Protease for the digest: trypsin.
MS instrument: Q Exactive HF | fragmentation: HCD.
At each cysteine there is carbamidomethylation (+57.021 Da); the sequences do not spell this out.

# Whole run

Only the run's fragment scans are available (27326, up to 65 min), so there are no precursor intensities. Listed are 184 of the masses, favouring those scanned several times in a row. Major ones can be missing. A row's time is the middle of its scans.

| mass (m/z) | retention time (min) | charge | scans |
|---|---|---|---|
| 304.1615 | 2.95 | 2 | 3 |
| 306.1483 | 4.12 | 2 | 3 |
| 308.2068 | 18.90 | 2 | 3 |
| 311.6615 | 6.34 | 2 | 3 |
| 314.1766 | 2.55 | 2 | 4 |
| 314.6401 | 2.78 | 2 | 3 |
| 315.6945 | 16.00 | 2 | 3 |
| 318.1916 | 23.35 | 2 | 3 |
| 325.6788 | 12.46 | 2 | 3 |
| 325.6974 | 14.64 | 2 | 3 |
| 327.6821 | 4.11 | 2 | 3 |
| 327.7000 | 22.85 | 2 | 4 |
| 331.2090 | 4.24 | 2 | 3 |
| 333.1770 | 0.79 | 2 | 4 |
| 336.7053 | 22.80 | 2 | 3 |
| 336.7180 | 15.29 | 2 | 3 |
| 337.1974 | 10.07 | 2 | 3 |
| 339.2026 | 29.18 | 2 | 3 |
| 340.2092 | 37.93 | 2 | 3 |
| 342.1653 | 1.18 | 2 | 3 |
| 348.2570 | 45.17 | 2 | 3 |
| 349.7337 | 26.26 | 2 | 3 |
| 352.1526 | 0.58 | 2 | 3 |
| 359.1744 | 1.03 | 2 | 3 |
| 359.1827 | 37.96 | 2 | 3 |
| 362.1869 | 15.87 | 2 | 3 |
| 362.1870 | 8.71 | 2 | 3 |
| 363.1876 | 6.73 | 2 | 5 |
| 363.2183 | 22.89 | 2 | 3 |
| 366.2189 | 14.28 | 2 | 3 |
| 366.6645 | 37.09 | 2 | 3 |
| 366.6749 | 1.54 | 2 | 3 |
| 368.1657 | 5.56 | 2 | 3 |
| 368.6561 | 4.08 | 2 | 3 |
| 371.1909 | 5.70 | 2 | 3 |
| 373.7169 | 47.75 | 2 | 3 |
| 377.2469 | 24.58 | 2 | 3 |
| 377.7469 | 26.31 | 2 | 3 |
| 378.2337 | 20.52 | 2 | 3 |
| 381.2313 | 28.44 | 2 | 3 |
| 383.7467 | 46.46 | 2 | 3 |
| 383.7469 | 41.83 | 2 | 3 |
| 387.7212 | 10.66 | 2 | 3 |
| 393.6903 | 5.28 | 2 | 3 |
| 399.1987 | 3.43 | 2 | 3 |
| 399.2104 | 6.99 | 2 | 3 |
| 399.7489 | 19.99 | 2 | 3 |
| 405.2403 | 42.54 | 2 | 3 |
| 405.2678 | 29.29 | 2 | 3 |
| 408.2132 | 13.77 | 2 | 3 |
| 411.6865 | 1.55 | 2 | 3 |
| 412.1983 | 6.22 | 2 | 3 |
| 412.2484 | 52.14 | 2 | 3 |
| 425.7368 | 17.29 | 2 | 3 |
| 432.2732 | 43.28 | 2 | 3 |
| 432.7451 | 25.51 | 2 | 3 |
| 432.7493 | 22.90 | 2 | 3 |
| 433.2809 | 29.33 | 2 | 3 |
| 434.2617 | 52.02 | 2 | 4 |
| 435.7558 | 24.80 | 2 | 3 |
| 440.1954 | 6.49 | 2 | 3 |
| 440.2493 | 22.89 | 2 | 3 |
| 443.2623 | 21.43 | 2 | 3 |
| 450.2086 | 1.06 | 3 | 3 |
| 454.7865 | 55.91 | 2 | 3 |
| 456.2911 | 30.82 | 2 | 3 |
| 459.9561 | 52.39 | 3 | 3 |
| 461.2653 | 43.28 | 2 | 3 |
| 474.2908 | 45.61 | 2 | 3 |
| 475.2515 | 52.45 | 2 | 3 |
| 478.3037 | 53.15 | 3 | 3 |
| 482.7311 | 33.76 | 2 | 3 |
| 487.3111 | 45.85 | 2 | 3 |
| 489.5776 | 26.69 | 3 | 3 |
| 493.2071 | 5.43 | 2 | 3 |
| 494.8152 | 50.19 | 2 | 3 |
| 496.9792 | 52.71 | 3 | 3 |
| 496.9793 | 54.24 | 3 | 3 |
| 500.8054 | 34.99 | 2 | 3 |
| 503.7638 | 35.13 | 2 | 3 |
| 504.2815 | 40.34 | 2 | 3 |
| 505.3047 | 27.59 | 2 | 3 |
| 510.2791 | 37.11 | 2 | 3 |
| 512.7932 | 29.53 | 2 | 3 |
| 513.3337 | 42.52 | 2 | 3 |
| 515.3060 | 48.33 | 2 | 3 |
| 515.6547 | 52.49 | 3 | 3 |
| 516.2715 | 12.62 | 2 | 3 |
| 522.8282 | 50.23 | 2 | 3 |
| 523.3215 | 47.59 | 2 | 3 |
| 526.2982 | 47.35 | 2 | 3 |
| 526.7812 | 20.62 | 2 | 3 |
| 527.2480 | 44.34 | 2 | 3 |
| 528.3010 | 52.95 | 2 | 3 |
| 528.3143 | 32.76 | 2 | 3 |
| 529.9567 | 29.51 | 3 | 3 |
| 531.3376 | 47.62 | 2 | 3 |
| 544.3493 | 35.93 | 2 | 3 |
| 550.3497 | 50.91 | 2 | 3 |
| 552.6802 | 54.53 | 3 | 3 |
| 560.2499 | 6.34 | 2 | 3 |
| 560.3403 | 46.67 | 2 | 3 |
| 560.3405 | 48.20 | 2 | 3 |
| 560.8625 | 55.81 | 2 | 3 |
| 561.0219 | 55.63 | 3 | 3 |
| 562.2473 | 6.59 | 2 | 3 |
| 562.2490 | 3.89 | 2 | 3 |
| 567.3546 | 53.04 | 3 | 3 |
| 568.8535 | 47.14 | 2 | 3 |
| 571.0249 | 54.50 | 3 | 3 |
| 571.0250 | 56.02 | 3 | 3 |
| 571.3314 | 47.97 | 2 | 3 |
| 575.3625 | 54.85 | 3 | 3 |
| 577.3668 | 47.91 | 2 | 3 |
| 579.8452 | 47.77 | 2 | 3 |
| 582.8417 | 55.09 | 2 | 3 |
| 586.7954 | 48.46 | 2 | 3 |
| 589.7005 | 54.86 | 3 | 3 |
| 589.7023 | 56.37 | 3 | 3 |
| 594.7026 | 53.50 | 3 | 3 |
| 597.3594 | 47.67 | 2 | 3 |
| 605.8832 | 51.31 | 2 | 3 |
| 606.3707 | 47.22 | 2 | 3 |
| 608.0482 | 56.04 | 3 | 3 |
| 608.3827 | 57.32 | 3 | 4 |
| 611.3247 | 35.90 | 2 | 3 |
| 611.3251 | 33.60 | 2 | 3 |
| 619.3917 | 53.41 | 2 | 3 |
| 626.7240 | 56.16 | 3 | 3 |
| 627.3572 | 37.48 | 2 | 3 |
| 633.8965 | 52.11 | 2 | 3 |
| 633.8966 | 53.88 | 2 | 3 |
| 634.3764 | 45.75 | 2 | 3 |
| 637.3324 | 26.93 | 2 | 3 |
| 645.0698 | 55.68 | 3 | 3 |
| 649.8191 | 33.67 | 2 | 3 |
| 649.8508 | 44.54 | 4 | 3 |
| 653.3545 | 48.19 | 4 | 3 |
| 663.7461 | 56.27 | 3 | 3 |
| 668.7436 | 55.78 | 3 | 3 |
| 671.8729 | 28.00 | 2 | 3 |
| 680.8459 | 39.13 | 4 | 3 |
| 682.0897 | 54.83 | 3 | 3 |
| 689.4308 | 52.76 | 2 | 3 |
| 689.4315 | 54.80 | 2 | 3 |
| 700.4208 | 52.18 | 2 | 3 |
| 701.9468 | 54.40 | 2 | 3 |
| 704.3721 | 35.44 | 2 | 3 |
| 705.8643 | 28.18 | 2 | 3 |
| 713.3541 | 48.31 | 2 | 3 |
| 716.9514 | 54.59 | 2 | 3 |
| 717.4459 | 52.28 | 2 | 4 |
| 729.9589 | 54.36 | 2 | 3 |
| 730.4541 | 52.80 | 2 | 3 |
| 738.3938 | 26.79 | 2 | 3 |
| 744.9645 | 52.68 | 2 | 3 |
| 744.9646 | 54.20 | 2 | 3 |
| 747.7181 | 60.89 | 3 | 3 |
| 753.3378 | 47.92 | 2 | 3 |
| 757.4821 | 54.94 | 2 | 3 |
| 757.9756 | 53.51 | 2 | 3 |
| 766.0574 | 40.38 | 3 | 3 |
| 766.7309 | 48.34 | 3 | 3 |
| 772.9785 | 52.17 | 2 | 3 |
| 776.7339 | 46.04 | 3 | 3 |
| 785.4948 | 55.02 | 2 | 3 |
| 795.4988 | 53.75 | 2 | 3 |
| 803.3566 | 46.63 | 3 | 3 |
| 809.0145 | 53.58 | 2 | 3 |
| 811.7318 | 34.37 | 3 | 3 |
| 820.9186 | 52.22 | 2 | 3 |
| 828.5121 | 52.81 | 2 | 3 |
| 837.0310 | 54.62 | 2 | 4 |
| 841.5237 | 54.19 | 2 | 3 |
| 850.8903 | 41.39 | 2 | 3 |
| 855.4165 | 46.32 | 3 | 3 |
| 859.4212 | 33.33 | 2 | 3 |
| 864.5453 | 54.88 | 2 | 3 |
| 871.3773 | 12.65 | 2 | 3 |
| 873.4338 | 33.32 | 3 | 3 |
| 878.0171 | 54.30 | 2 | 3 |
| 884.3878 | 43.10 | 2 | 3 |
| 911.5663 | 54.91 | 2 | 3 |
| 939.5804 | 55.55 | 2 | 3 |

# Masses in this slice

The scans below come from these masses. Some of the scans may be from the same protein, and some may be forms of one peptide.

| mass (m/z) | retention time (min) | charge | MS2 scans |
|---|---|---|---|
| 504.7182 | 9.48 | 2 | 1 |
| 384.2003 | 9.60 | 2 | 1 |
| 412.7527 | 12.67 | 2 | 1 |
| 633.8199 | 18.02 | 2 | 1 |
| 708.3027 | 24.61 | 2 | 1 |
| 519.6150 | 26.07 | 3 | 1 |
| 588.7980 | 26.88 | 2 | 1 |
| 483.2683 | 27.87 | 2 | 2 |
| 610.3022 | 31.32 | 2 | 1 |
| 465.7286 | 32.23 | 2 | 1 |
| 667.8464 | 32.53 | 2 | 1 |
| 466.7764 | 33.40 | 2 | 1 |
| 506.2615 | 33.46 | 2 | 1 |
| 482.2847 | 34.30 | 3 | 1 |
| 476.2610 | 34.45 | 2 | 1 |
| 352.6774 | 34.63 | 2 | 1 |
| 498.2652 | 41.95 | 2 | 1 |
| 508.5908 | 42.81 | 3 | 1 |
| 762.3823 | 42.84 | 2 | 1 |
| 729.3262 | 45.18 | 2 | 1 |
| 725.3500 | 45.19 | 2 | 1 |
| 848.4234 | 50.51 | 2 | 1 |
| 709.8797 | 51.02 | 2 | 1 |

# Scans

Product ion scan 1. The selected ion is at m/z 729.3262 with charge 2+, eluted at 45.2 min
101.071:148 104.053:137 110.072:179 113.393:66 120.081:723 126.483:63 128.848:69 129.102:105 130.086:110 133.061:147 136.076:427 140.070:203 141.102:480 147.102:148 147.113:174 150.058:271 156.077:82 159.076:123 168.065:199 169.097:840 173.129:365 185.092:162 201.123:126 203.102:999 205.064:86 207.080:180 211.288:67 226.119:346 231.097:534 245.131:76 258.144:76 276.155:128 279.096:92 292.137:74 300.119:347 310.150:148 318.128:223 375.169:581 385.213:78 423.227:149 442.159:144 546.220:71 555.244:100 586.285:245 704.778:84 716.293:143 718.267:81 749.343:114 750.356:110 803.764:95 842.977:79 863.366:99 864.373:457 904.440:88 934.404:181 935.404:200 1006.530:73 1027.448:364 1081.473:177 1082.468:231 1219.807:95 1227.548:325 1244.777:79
Annotation:
- y(1) +K, 147.11
- y(2) +E, 276.16
- y(3) +F, 423.23
- y(4) +Y, 586.29
- y(5) +Y, 749.34
- y(6) +D, 864.37
- y(7) +Y, 1027.45
- y(9) +SL, 1227.55
- b(2) +TE, 231.10
- b(3) +S, 318.13
- y(1)-H2O, 129.10
- y(1)-NH3, 130.09
- y(2)-H2O, 258.14
- b(3)-H2O, 300.12
- a(2), 203.10
- internal SL-CO, 173.13
- internal SL, 201.12
- internal YD, 279.10
- internal YDY, 442.16
- internal LYDY, 555.24
- immonium F, 120.08
- immonium Y, 136.08
Candidate: TESLYDYYFEK [firm, 99%]

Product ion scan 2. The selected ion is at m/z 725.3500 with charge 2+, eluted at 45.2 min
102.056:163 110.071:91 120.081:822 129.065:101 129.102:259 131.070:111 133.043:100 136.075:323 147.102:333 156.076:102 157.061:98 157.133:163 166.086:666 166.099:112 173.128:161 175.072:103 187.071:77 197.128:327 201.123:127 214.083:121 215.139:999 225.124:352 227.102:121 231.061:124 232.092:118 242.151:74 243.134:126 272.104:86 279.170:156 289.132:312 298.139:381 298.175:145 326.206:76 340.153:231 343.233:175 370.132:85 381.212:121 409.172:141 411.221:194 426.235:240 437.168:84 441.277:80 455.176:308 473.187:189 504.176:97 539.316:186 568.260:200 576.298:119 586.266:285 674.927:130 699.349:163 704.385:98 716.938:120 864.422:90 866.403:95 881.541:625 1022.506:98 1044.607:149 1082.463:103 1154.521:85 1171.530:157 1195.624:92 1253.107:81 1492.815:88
Annotation:
- y(1) +F, 166.09
- y(2) +I, 279.17
- y(5) +PEA, 576.30
- y(6) +K, 704.39
- y(7) +C, 864.42
- b(2) +EL, 243.13
- b(4) +DD, 473.19
- b(5) +I, 586.27
- b(10), 1171.53
- b(2)-H2O, 225.12
- b(3)-H2O, 340.15
- b(4)-H2O, 455.18
- b(5)-H2O, 568.26
- b(9)-H2O, 1082.46
- b(10)-NH3, 1154.52
- a(1), 102.06
- a(2), 215.14
- internal PE, 227.10
- internal DD, 231.06
- internal CK, 289.13
- internal PEA, 298.14
- internal PEAI, 411.22
- internal KPEA, 426.24
- internal DDIC, 504.18
- immonium F, 120.08
- immonium C(cam), 133.04
Candidate: ELDDICKPEAIF [firm, 99%]

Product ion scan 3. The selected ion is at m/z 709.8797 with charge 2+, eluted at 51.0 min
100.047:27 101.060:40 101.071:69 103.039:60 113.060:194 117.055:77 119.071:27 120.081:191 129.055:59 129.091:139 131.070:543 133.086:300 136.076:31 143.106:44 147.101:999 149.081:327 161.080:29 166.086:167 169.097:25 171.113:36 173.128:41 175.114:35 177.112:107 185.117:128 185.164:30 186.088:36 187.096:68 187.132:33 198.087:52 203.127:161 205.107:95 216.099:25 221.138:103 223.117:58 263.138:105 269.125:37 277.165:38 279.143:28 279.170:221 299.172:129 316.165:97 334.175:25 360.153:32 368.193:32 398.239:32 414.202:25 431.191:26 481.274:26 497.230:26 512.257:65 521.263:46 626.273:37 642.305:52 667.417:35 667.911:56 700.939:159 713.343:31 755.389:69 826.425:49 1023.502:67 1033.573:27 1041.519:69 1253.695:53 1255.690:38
Annotation:
- y(1) +F, 166.09
- y(2) +L, 279.17
- b(2) +LG, 171.11
- b(3) +Q, 299.17
- b(4) +V, 398.24
- b(6) +ED, 642.31
- b(7) +I, 755.39
- b(8) +A, 826.43
- b(10) +NT, 1041.52
- b(10)-H2O, 1023.50
- immonium Q, 101.07
- immonium F, 120.08
Candidate: LGQVEDIANTVLF [firm, 99%]

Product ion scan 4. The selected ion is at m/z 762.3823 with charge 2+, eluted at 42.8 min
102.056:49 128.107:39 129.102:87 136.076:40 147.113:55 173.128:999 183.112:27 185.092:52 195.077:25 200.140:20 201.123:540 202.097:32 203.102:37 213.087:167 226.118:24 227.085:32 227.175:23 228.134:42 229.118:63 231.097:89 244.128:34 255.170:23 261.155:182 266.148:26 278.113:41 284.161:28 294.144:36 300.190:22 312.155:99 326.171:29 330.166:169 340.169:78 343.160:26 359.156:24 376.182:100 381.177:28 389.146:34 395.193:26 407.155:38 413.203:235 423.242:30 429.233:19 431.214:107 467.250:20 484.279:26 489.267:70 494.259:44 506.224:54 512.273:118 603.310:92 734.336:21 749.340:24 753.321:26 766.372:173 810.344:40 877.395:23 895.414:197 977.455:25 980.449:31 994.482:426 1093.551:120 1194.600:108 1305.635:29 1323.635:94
Annotation:
- y(1) +K, 147.11
- y(2) +N, 261.16
- y(3) +D, 376.18
- y(4) +L, 489.27
- y(5) +N, 603.31
- y(6) +Y, 766.37
- y(7) +E, 895.41
- y(8) +V, 994.48
- y(9) +V, 1093.55
- y(10) +T, 1194.60
- y(11) +E, 1323.64
- b(2) +SI, 201.12
- b(3) +E, 330.17
- b(4) +T, 431.21
- y(1)-H2O, 129.10
- y(2)-NH3, 244.13
- y(3)-NH3, 359.16
- y(6)-NH3, 749.34
- y(8)-NH3, 977.46
- y(11)-H2O, 1305.64
- b(2)-H2O, 183.11
- b(3)-H2O, 312.16
- b(4)-H2O, 413.20
- b(5)-H2O, 512.27
- a(2), 173.13
- internal NL-CO, 200.14
- internal ET-CO, 203.10
- internal ET-H2O, 213.09
- internal NL, 228.13
- internal VE, 229.12
- internal ET, 231.10
- internal YN, 278.11
- internal TVV, 300.19
- internal NLD, 343.16
- internal EYN-H2O, 389.15
- internal EYN, 407.16
- internal ETVV, 429.23
- internal VEYN, 506.22
- immonium E, 102.06
- immonium Y, 136.08
Candidate: SIETVVEYNLDNK [firm, 99%]

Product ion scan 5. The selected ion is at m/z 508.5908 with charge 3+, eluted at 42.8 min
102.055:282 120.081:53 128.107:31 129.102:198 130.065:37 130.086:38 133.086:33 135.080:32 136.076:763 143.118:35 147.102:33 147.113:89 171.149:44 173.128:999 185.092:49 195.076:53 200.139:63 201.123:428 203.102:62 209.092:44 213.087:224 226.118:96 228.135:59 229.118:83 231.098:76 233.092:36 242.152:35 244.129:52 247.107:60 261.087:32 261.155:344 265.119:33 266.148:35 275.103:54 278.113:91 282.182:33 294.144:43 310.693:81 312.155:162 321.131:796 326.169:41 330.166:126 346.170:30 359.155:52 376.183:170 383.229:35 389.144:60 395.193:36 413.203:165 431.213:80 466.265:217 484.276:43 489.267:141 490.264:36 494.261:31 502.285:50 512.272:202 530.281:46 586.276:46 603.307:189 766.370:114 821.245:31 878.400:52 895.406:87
Same neutral mass as scan 4, in a different charge state and at about the same time. The peaks in common include scan 4's b(4), y(1), y(2), y(3), y(4), y(5), y(6) and y(7).
Annotation:
- y(1) +K, 147.11
- y(2) +N, 261.16
- y(3) +D, 376.18
- y(4) +L, 489.27
- y(5) +N, 603.31
- y(6) +Y, 766.37
- y(7) +E, 895.41
- b(2) +SI, 201.12
- b(3) +E, 330.17
- b(4) +T, 431.21
- b(5) +V, 530.28
- y(1)-H2O, 129.10
- y(1)-NH3, 130.09
- y(2)-NH3, 244.13
- y(3)-NH3, 359.16
- y(5)-NH3, 586.28
- b(3)-H2O, 312.16
- b(4)-H2O, 413.20
- b(5)-H2O, 512.27
- a(2), 173.13
- a(5), 502.29
- internal NL-CO, 200.14
- internal ET-CO, 203.10
- internal ET-H2O, 213.09
- internal NL, 228.14
- internal VE, 229.12
- internal ET, 231.10
- internal YN, 278.11
- immonium E, 102.06
- immonium Y, 136.08
Candidate: SIETVVEYNLDNK [firm, 99%]

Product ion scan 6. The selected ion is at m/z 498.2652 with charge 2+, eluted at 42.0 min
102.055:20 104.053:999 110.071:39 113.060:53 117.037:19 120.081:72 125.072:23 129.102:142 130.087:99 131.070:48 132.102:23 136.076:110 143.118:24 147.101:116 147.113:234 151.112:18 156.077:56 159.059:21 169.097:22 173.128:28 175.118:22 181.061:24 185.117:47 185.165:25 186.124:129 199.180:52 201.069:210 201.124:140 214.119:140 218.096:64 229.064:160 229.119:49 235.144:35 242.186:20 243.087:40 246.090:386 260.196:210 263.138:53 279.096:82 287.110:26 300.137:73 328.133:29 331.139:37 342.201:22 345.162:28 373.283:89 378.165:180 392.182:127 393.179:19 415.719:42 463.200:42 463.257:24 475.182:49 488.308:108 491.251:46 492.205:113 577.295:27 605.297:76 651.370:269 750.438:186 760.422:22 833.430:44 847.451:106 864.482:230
Annotation:
- y(1) +K, 147.11
- y(2) +I, 260.20
- y(3) +I, 373.28
- y(4) +D, 488.31
- y(5) +Y, 651.37
- y(6) +V, 750.44
- y(7) +N, 864.48
- b(2) +MN, 246.09
- b(3) +V, 345.16
- y(1)-H2O, 129.10
- y(1)-NH3, 130.09
- y(2)-H2O, 242.19
- y(7)-NH3, 847.45
- b(2)-NH3, 229.06
- b(3)-NH3, 328.13
- a(2), 218.10
- internal NV-CO, 186.12
- internal DI-CO, 201.12
- internal NV, 214.12
- internal DI, 229.12
- internal VY-CO, 235.14
- internal VY, 263.14
- internal YD, 279.10
- internal DII, 342.20
- internal VYD, 378.17
- internal YDI, 392.18
- internal VYDI, 491.25
- internal NVYD, 492.21
- immonium M, 104.05
- immonium Y, 136.08
Candidate: MNVYDIIK [firm, 99%]

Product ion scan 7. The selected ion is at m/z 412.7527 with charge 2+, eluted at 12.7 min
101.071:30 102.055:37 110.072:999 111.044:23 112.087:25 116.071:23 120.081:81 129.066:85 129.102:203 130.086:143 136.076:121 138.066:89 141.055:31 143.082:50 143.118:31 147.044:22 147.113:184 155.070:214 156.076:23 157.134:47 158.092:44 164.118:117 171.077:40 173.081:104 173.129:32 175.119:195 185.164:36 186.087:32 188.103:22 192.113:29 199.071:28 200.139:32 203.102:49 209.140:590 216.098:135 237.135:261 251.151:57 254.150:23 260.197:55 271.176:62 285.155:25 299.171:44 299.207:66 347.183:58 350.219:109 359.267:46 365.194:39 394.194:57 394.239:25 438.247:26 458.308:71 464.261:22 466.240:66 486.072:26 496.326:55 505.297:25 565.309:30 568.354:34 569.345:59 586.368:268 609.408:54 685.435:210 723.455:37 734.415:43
Annotation:
- y(1) +K, 147.11
- y(2) +I, 260.20
- y(3) +V, 359.27
- y(4) +H, 496.33
- y(5) +L, 609.41
- y(6) +N, 723.46
- b(2) +TN, 216.10
- b(4) +LH, 466.24
- b(5) +V, 565.31
- y(1)-H2O, 129.10
- y(1)-NH3, 130.09
- b(2)-NH3, 199.07
- a(2), 188.10
- a(4), 438.25
- internal LHV, 350.22
- internal NLHV, 464.26
- immonium H, 110.07
Candidate: TNLHVIK [firm, 99%]
Probable co-eluting peptide: HVQGILR, 2+, precursor 411.75. Ions: y(1) 175.12, b(2) 237.14, b(3) 365.19, y(4) 458.31, y(5) 586.37, y(6) 685.44

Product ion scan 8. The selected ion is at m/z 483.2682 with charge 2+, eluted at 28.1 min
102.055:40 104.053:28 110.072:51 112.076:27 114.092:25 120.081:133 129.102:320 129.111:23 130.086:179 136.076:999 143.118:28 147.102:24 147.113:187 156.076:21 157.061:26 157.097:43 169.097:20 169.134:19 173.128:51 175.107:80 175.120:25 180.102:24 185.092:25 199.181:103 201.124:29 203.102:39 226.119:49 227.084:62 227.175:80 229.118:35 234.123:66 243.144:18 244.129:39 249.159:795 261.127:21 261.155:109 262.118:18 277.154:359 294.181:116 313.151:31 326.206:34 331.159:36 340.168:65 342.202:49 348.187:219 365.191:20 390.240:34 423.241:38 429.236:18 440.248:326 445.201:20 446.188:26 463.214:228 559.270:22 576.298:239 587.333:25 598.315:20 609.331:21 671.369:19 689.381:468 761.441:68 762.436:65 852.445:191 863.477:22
Annotation:
- y(1) +K, 147.11
- y(2) +N, 261.16
- y(3) +S, 348.19
- y(4) +D, 463.21
- y(5) +I, 576.30
- y(6) +L, 689.38
- y(7) +Y, 852.45
- b(2) +IY, 277.15
- b(3) +L, 390.24
- y(1)-H2O, 129.10
- y(1)-NH3, 130.09
- y(2)-H2O, 243.14
- y(2)-NH3, 244.13
- y(3)-NH3, 331.16
- y(4)-H2O, 445.20
- y(4)-NH3, 446.19
- y(5)-NH3, 559.27
- y(6)-H2O, 671.37
- a(2), 249.16
- internal LI-CO, 199.18
- internal ID-CO, 201.12
- internal LI, 227.18
- internal ID, 229.12
- internal LID, 342.20
- internal LIDS, 429.24
- immonium Y, 136.08
Candidate: IYLIDSNK [firm, 99%]

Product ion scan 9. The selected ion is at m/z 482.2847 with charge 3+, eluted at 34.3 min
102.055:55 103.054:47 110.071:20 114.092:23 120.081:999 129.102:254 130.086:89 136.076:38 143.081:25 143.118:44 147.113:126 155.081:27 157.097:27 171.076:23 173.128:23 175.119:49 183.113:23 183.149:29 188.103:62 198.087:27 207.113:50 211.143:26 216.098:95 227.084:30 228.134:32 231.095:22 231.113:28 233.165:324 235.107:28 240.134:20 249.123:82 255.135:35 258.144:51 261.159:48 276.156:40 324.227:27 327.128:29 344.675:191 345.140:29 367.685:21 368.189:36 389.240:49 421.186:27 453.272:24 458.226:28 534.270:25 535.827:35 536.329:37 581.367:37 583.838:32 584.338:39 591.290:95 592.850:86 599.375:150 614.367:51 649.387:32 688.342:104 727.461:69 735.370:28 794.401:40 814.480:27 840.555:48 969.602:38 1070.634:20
Annotation:
- y(1) +K, 147.11
- y(2) +E, 276.16
- y(3) +L, 389.24
- y(5) +PI, 599.38
- y(6) +K, 727.46
- y(7) +I, 840.56
- y(8) +E, 969.60
- y(9) +T, 1070.63
- y(9)^2, 535.83
- y(10)^2 +N, 592.85
- y(11)^2 +I, 649.39
- b(2) +FI, 261.16
- y(1)-H2O, 129.10
- y(1)-NH3, 130.09
- y(2)-H2O, 258.14
- y(5)-H2O, 581.37
- y(10)-H2O^2, 583.84
- y(10)-NH3^2, 584.34
- a(2), 233.17
- internal PI-CO, 183.15
- internal NT-CO, 188.10
- internal NT-H2O, 198.09
- internal PI, 211.14
- internal NT, 216.10
- internal IN, 228.13
- internal PIL, 324.23
- internal NTE-H2O, 327.13
- internal NTE, 345.14
- internal PILE, 453.27
- internal INTE, 458.23
- immonium E, 102.06
- immonium F, 120.08
- y(9)^2 iso1, 536.33
Candidate: FINTEIKPILEK [firm, 99%]

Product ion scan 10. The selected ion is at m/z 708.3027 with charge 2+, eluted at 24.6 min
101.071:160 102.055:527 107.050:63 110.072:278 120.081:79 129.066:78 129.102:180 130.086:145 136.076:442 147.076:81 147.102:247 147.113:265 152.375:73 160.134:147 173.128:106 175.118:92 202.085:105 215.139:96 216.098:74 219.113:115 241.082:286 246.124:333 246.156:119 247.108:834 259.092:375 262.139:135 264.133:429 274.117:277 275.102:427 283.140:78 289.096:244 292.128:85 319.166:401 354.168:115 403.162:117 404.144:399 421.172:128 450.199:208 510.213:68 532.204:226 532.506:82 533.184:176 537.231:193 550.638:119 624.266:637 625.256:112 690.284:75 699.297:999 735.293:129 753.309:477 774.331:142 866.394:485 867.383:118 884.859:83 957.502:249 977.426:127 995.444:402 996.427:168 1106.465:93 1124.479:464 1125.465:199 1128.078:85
Annotation:
- y(1) +K, 147.11
- y(2) +D, 262.14
- y(3) +G, 319.17
- y(4) +M, 450.20
- y(5) +S, 537.23
- y(6) +S, 624.27
- y(7) +E, 753.31
- y(8) +L, 866.39
- y(9) +E, 995.44
- y(10) +E, 1124.48
- b(2) +QY, 292.13
- b(3) +E, 421.17
- y(1)-H2O, 129.10
- y(1)-NH3, 130.09
- y(7)-H2O, 735.29
- y(9)-H2O, 977.43
- y(10)-H2O, 1106.47
- b(2)-H2O, 274.12
- b(2)-NH3, 275.10
- b(3)-H2O, 403.16
- b(3)-NH3, 404.14
- b(4)-H2O, 532.20
- b(4)-NH3, 533.18
- b(6)-H2O, 774.33
- a(1), 101.07
- a(2), 264.13
- prec-H2O^2, 699.30
- internal EE-H2O, 241.08
- internal EE, 259.09
- immonium E, 102.06
- immonium Y, 136.08
Candidate: QYEELESSMGDK [firm, 99%]

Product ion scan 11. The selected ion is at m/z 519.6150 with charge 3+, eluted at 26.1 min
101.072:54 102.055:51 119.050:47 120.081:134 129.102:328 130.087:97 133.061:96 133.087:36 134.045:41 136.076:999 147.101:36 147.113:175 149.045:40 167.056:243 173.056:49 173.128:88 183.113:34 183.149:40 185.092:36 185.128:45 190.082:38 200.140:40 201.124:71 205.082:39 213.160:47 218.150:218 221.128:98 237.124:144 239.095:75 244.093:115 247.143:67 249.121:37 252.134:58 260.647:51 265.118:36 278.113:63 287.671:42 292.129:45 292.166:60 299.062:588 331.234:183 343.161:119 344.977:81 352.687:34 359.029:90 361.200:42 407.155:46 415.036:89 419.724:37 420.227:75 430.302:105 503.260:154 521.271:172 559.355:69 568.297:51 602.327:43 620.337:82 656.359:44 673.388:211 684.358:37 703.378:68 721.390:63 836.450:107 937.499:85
Annotation:
- y(1) +K, 147.11
- y(2) +A, 218.15
- y(3) +L, 331.23
- y(4) +V, 430.30
- y(6) +NE, 673.39
- y(7) +Y, 836.45
- y(8) +T, 937.50
- b(2) +KY, 292.17
- b(3) +Q, 420.23
- b(4) +T, 521.27
- b(5) +V, 620.34
- b(6) +T, 721.39
- b(6)^2, 361.20
- y(1)-H2O, 129.10
- y(1)-NH3, 130.09
- y(2)-H2O, 200.14
- y(2)-NH3, 201.12
- y(6)-NH3, 656.36
- b(4)-H2O, 503.26
- b(4)-H2O^2, 252.13
- b(5)-H2O, 602.33
- b(6)-H2O, 703.38
- b(6)-NH3^2, 352.69
- internal LA, 185.13
- internal VL, 213.16
- internal TY-CO, 237.12
- internal NE, 244.09
- internal TY, 265.12
- internal YN, 278.11
- internal YQ, 292.13
- internal NEV, 343.16
- internal YNE, 407.16
- immonium Q, 101.07
- immonium E, 102.06
- immonium Y, 136.08
Candidate: KYQTVTYNEVLAK [firm, 99%]

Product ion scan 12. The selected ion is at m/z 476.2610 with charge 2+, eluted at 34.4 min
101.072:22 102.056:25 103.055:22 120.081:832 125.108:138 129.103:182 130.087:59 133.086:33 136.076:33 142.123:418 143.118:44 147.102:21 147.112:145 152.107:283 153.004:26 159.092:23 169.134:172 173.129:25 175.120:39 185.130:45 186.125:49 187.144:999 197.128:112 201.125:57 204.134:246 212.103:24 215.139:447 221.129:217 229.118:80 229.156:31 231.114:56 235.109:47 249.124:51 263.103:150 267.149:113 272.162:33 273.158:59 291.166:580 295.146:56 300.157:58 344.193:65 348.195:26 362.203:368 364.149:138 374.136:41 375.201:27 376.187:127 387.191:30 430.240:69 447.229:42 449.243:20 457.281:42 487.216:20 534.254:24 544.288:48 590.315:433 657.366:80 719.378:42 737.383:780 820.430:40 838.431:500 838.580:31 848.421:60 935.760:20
Annotation:
- y(1) +K, 147.11
- y(2) +G, 204.13
- y(3) +S, 291.17
- y(7), 737.38
- y(8) +T, 838.43
- b(2) +LT, 215.14
- b(5) +FDL, 590.32
- y(1)-H2O, 129.10
- y(1)-NH3, 130.09
- y(2)-H2O, 186.13
- y(3)-H2O, 273.16
- y(5)-H2O, 457.28
- y(7)-H2O, 719.38
- b(2)-H2O, 197.13
- b(3)-H2O, 344.19
- a(2), 187.14
- internal LA, 185.13
- internal DL-CO, 201.13
- internal TF-CO, 221.13
- internal DL, 229.12
- internal TF-H2O, 231.11
- internal FD-CO, 235.11
- internal TF, 249.12
- internal FD, 263.10
- internal LAS, 272.16
- internal DLA, 300.16
- internal TFD, 364.15
- internal FDL, 376.19
- immonium F, 120.08
Candidate: LTFDLASGK [firm, 99%]

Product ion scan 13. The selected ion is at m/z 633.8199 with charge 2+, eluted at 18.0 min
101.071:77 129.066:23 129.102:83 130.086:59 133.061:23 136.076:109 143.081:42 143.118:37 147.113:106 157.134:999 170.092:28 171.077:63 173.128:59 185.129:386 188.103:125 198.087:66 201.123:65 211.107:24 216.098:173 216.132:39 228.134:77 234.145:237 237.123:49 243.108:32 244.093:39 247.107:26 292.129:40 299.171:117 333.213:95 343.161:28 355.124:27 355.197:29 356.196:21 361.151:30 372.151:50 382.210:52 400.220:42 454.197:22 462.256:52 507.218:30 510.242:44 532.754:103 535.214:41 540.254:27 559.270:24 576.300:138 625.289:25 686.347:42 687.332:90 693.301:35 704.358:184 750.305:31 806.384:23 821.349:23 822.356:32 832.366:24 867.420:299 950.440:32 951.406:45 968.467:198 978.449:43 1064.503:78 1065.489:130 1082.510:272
Annotation:
- y(1) +K, 147.11
- y(2) +S, 234.15
- y(3) +V, 333.21
- y(4) +E, 462.26
- y(5) +N, 576.30
- y(6) +Q, 704.36
- y(7) +Y, 867.42
- y(8) +T, 968.47
- y(9) +N, 1082.51
- b(2) +AL, 185.13
- b(3) +N, 299.17
- b(4) +T, 400.22
- y(1)-H2O, 129.10
- y(1)-NH3, 130.09
- y(2)-H2O, 216.13
- y(5)-NH3, 559.27
- y(6)-H2O, 686.35
- y(6)-NH3, 687.33
- y(9)-H2O, 1064.50
- y(9)-NH3, 1065.49
- y(9)-H2O^2, 532.75
- b(4)-H2O, 382.21
- a(2), 157.13
- internal NT-CO, 188.10
- internal NT-H2O, 198.09
- internal NT, 216.10
- internal LN, 228.13
- internal QN, 243.11
- internal NE, 244.09
- internal YQ, 292.13
- internal NEV, 343.16
- internal QNE, 372.15
- internal NTYQ, 507.22
- internal YQNE, 535.21
- immonium Q, 101.07
- immonium Y, 136.08
Candidate: ALNTYQNEVSK [firm, 99%]

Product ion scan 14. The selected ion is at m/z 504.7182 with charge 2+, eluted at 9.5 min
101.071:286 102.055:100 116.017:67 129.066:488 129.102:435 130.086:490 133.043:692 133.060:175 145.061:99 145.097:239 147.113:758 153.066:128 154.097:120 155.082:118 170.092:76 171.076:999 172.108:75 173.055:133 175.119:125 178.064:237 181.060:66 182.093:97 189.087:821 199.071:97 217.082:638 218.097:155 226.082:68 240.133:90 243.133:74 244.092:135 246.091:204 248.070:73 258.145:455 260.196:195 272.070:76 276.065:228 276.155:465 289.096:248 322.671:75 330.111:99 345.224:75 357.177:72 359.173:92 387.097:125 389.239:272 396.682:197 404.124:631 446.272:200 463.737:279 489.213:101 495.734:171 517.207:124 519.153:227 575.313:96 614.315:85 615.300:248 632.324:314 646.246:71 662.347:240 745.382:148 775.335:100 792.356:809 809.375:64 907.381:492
Annotation:
- y(1) +K, 147.11
- y(2) +E, 276.16
- y(3) +I, 389.24
- y(5) +QD, 632.32
- y(6) +C, 792.36
- y(6)^2, 396.68
- y(7) +D, 907.38
- b(2) +TD, 217.08
- y(1)-H2O, 129.10
- y(1)-NH3, 130.09
- y(2)-H2O, 258.15
- y(5)-H2O, 614.32
- y(5)-NH3, 615.30
- y(6)-NH3, 775.34
- b(2)-H2O, 199.07
- a(2), 189.09
- internal IE, 243.13
- internal QD, 244.09
- internal DC-CO, 248.07
- internal DC, 276.07
- internal CQ, 289.10
- internal QDI, 357.18
- internal DCQ, 404.12
- internal CQDI, 517.21
- internal DCQD, 519.15
- immonium Q, 101.07
- immonium E, 102.06
- immonium C(cam), 133.04
Candidate: TDCQDIEK [firm, 99%]

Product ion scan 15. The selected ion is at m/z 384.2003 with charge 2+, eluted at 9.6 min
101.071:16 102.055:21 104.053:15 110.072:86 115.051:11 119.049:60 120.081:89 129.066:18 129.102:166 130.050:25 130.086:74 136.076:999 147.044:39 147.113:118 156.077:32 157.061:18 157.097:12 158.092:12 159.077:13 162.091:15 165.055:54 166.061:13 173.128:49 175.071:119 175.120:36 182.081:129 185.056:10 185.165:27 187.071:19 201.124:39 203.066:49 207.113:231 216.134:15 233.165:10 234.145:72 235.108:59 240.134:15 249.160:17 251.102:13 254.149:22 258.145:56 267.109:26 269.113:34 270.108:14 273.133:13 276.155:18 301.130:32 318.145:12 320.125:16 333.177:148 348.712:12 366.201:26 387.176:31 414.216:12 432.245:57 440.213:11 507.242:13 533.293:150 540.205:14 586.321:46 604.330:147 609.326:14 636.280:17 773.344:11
Annotation:
- y(1) +K, 147.11
- y(2) +E, 276.16
- y(3) +G, 333.18
- y(4) +V, 432.25
- y(5) +T, 533.29
- y(6) +A, 604.33
- b(2) +YA, 235.11
- y(1)-H2O, 129.10
- y(1)-NH3, 130.09
- y(2)-H2O, 258.15
- y(6)-H2O, 586.32
- b(3)-H2O, 318.15
- a(2), 207.11
- internal VG, 157.10
- internal GE-CO, 159.08
- internal TV-CO, 173.13
- internal GE, 187.07
- internal TV, 201.12
- immonium E, 102.06
- immonium Y, 136.08
Candidate: YATVGEK [firm, 99%]

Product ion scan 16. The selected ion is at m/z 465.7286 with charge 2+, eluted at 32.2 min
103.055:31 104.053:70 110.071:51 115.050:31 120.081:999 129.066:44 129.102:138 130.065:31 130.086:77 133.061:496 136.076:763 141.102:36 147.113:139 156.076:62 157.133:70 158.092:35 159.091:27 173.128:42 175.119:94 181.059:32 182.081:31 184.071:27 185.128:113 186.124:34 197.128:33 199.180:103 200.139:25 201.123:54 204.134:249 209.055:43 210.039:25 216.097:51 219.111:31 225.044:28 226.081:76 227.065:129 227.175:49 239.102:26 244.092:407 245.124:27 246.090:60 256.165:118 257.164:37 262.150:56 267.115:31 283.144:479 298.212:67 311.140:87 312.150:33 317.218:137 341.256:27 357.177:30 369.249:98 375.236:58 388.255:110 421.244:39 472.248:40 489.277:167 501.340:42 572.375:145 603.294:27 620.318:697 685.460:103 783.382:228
Annotation:
- y(1) +R, 175.12
- y(2) +S, 262.15
- y(3) +L, 375.24
- y(4) +N, 489.28
- y(5) +M, 620.32
- y(6) +Y, 783.38
- b(2) +FY, 311.14
- y(1)-NH3, 158.09
- y(2)-NH3, 245.12
- y(4)-NH3, 472.25
- y(5)-NH3, 603.29
- a(2), 283.14
- internal LS-CO, 173.13
- internal LS, 201.12
- internal MN, 246.09
- immonium M, 104.05
- immonium F, 120.08
- immonium Y, 136.08
Candidate: FYMNLSR [firm, 99%]

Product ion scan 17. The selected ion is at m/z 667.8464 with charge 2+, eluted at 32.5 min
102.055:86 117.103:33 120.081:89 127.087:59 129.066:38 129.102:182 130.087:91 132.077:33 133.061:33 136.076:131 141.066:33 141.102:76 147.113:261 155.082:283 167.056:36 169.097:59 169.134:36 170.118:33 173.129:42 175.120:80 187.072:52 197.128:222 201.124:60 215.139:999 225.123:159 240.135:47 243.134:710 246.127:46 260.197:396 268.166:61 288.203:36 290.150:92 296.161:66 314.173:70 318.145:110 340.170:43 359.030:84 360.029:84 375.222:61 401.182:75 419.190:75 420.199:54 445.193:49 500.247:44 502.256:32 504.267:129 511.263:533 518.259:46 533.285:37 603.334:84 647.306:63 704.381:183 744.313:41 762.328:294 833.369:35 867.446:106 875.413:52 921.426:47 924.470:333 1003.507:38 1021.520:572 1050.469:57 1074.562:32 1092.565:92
Annotation:
- y(1) +K, 147.11
- y(2) +I, 260.20
- y(3) +D, 375.22
- y(4) +E, 504.27
- y(5) +V, 603.33
- y(6) +T, 704.38
- y(7) +Y, 867.45
- y(8) +G, 924.47
- y(9) +P, 1021.52
- y(9)^2, 511.26
- y(10) +A, 1092.57
- b(2) +EL, 243.13
- b(3) +A, 314.17
- y(1)-H2O, 129.10
- y(1)-NH3, 130.09
- y(9)-H2O, 1003.51
- y(9)-H2O^2, 502.26
- b(2)-H2O, 225.12
- b(3)-H2O, 296.16
- a(1), 102.06
- a(2), 215.14
- internal PG-CO, 127.09
- internal AP-CO, 141.10
- internal PG, 155.08
- internal AP, 169.10
- internal TV-CO, 173.13
- internal TV, 201.12
- internal PGY, 318.15
- internal PGYT, 419.19
- internal TVED, 445.19
- internal PGYTV, 518.26
- internal PGYTVE, 647.31
- immonium Y, 136.08
Candidate: ELAPGYTVEDIK [firm, 99%]

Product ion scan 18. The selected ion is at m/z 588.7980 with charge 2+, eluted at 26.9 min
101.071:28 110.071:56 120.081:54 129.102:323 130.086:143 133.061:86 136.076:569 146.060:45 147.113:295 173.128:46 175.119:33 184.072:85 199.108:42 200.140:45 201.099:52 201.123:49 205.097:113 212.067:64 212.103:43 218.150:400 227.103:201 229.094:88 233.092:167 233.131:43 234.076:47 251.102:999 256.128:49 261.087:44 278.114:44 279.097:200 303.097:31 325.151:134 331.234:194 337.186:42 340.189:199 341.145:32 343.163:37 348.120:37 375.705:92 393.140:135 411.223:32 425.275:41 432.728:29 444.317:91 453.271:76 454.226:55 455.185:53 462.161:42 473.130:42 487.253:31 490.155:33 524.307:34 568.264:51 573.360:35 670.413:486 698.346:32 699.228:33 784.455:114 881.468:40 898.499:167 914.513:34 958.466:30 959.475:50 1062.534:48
Annotation:
- y(1) +K, 147.11
- y(2) +A, 218.15
- y(3) +I, 331.23
- y(4) +I, 444.32
- y(5) +E, 573.36
- y(6) +P, 670.41
- y(7) +N, 784.46
- y(8) +N, 898.50
- b(2) +N[Deamidated]Y, 279.10
- b(3) +N, 393.14
- y(1)-H2O, 129.10
- y(1)-NH3, 130.09
- y(2)-H2O, 200.14
- y(2)-NH3, 201.12
- y(8)-NH3, 881.47
- b(2)-H2O, 261.09
- b(4)-NH3, 490.16
- a(2), 251.10
- internal PE-CO, 199.11
- internal NN-CO, 201.10
- internal NP, 212.10
- internal PE, 227.10
- internal NN, 229.09
- internal YN, 278.11
- internal PEI, 340.19
- internal NPE, 341.15
- internal PEII, 453.27
- internal NPEI, 454.23
- internal NNPE, 455.19
- internal PEIIA, 524.31
- immonium Y, 136.08
Candidate: N[Deamidated]YNNPEIIAK [good, 95%]

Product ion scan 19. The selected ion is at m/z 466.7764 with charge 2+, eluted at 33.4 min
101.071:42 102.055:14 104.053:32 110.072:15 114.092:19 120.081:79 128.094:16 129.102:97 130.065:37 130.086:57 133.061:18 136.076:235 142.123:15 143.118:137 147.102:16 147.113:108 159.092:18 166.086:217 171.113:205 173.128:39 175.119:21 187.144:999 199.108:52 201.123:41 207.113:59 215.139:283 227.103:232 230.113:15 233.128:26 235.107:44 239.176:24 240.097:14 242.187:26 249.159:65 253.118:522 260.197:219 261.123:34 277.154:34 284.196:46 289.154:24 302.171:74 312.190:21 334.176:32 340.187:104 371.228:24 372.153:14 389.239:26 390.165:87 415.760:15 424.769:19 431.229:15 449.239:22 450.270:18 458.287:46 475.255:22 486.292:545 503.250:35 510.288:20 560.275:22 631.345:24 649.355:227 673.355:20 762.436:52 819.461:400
Annotation:
- y(1) +K, 147.11
- y(2) +I, 260.20
- y(3) +E, 389.24
- y(4) +P, 486.29
- y(5) +Y, 649.36
- y(6) +I, 762.44
- y(7) +G, 819.46
- b(2) +IG, 171.11
- b(3) +I, 284.20
- b(6) +YPE, 673.36
- y(1)-H2O, 129.10
- y(1)-NH3, 130.09
- y(2)-H2O, 242.19
- y(3)-H2O, 371.23
- y(5)-H2O, 631.35
- a(2), 143.12
- internal GIY, 334.18
- internal PEI, 340.19
- internal YPE-H2O, 372.15
- internal YPE, 390.17
- internal GIYP, 431.23
- internal IYPE, 503.25
- immonium E, 102.06
- immonium Y, 136.08
Candidate: IGIYPEIK [firm, 99%]

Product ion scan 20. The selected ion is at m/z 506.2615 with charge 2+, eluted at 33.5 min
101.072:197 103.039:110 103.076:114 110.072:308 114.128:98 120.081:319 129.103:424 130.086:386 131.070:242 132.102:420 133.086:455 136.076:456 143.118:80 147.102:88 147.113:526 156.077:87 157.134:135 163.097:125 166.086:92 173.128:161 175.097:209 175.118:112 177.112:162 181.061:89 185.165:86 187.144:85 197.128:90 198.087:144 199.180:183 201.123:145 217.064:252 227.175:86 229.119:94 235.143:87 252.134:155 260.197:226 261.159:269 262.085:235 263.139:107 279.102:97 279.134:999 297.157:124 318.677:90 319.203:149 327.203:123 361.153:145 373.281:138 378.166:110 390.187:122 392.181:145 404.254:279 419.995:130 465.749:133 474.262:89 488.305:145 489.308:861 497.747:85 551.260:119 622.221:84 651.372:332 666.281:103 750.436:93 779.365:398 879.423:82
Relative to scan 6, the neutral mass is about 15.99 Da heavier. The peaks in common include that scan's y(1), y(2), y(3), y(4), y(5) and y(6). Shifted by that mass: that scan's b(2) to 262.09, b(3) to 361.15.
Annotation:
- y(1) +K, 147.11
- y(2) +I, 260.20
- y(3) +I, 373.28
- y(4) +D, 488.31
- y(5) +Y, 651.37
- y(6) +V, 750.44
- b(2) +M[Oxidation]N, 262.09
- b(3) +V, 361.15
- y(1)-H2O, 129.10
- y(1)-NH3, 130.09
- b(2)-CH4SO, 198.09
- b(3)-CH4SO, 297.16
- b(5)-NH3, 622.22
- prec-CH4SO^2, 474.26
- prec-NH3^2, 497.75
- internal VYD, 378.17
- internal YDI, 392.18
- immonium Y, 136.08
Candidate: M[Oxidation]NVYDIIK [firm, 99%]

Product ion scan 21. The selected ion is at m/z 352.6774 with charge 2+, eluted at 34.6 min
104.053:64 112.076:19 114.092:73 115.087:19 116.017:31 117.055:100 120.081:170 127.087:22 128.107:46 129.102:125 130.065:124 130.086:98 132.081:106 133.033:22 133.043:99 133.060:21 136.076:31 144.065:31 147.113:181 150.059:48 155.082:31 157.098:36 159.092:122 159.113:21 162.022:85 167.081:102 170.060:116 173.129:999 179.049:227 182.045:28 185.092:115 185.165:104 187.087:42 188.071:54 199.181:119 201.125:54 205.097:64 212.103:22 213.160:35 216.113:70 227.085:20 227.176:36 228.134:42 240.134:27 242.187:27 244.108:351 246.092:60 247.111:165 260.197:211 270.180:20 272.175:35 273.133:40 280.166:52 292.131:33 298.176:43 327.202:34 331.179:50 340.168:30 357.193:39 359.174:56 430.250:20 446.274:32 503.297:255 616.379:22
Annotation: no ion series assigned
Candidate: not identified

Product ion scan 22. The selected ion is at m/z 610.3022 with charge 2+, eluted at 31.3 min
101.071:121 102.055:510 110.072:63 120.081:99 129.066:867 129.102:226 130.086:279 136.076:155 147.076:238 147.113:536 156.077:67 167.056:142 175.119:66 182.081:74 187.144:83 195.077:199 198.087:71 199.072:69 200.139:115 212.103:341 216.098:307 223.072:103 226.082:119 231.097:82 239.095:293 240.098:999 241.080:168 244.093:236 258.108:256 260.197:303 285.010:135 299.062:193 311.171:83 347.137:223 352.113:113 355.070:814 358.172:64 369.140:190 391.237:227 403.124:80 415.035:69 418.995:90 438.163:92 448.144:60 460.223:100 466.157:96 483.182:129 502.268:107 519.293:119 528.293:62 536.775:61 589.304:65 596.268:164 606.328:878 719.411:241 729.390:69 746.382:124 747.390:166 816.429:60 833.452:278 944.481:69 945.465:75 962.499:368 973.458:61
Annotation:
- y(1) +K, 147.11
- y(2) +L, 260.20
- y(3) +M, 391.24
- y(4) +Q, 519.29
- y(5) +S, 606.33
- y(6) +I, 719.41
- y(7) +N, 833.45
- y(8) +E, 962.50
- b(2) +EQ, 258.11
- y(1)-H2O, 129.10
- y(1)-NH3, 130.09
- y(4)-NH3, 502.27
- y(5)-NH3, 589.30
- y(7)-NH3, 816.43
- y(8)-H2O, 944.48
- y(8)-NH3, 945.47
- y(9)-H2O^2, 536.78
- b(2)-H2O, 240.10
- b(2)-NH3, 241.08
- b(3)-H2O, 369.14
- b(4)-H2O, 483.18
- b(5)-H2O, 596.27
- a(1), 102.06
- internal SQ-H2O, 198.09
- internal SQ, 216.10
- internal EN-H2O, 226.08
- internal EN, 244.09
- internal SQM, 347.14
- internal ISQM, 460.22
- immonium Q, 101.07
Candidate: EQENISQMLK [firm, 99%]

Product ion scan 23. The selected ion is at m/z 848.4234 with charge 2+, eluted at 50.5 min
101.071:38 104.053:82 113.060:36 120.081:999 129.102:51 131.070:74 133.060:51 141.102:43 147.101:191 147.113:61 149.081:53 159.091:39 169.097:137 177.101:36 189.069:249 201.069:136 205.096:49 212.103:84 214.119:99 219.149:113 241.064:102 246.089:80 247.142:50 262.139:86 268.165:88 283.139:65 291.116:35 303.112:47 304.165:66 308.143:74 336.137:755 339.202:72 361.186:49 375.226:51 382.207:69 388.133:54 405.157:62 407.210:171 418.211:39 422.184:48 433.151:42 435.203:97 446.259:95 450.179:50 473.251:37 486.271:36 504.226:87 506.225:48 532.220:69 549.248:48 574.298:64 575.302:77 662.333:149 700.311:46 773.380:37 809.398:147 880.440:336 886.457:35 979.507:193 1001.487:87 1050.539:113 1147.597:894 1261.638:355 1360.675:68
Annotation:
- y(1) +K, 147.11
- y(2) +D, 262.14
- y(3) +L, 375.23
- y(4) +A, 446.26
- y(5) +E, 575.30
- y(6) +S, 662.33
- y(7) +F, 809.40
- y(8) +A, 880.44
- y(9) +V, 979.51
- y(10) +A, 1050.54
- y(11) +P, 1147.60
- y(11)^2, 574.30
- y(12) +N, 1261.64
- b(2) +MG, 189.07
- b(3) +F, 336.14
- b(4) +V, 435.20
- b(5) +N, 549.25
- y(1)-H2O, 129.10
- b(5)-NH3, 532.22
- b(7)-NH3, 700.31
- a(3), 308.14
- a(4), 407.21
- internal PA-CO, 141.10
- internal PA, 169.10
- internal GF-CO, 177.10
- internal GF, 205.10
- internal NP, 212.10
- internal VN, 214.12
- internal FV-CO, 219.15
- internal FV, 247.14
- internal PAV, 268.17
- internal NPA, 283.14
- internal GFV, 304.17
- internal PAVA, 339.20
- internal FVN, 361.19
- internal VNPA, 382.21
- internal GFVN, 418.21
- internal PAVAF, 486.27
- immonium M, 104.05
- immonium F, 120.08
Candidate: MGFVNPAVAFSEALDK [firm, 99%]

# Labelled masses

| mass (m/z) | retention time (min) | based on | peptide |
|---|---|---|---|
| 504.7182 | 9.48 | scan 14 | TDCQDIEK |
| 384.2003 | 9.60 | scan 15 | YATVGEK |
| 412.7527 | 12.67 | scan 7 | TNLHVIK |
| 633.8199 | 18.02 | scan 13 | ALNTYQNEVSK |
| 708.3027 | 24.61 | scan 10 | QYEELESSMGDK |
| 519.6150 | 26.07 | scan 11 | KYQTVTYNEVLAK |
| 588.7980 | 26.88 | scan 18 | N[Deamidated]YNNPEIIAK |
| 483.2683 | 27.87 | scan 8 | IYLIDSNK |
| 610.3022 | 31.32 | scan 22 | EQENISQMLK |
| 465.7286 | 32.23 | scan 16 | FYMNLSR |
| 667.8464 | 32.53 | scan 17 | ELAPGYTVEDIK |
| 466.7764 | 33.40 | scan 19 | IGIYPEIK |
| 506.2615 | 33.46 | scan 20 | M[Oxidation]NVYDIIK |
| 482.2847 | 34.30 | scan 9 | FINTEIKPILEK |
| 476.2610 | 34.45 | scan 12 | LTFDLASGK |
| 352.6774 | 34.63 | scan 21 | unassigned |
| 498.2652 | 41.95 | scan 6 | MNVYDIIK |
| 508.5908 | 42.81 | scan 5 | SIETVVEYNLDNK |
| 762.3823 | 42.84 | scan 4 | SIETVVEYNLDNK |
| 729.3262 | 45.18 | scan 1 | TESLYDYYFEK |
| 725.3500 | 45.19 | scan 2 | ELDDICKPEAIF |
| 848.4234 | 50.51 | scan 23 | MGFVNPAVAFSEALDK |
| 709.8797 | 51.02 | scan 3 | LGQVEDIANTVLF |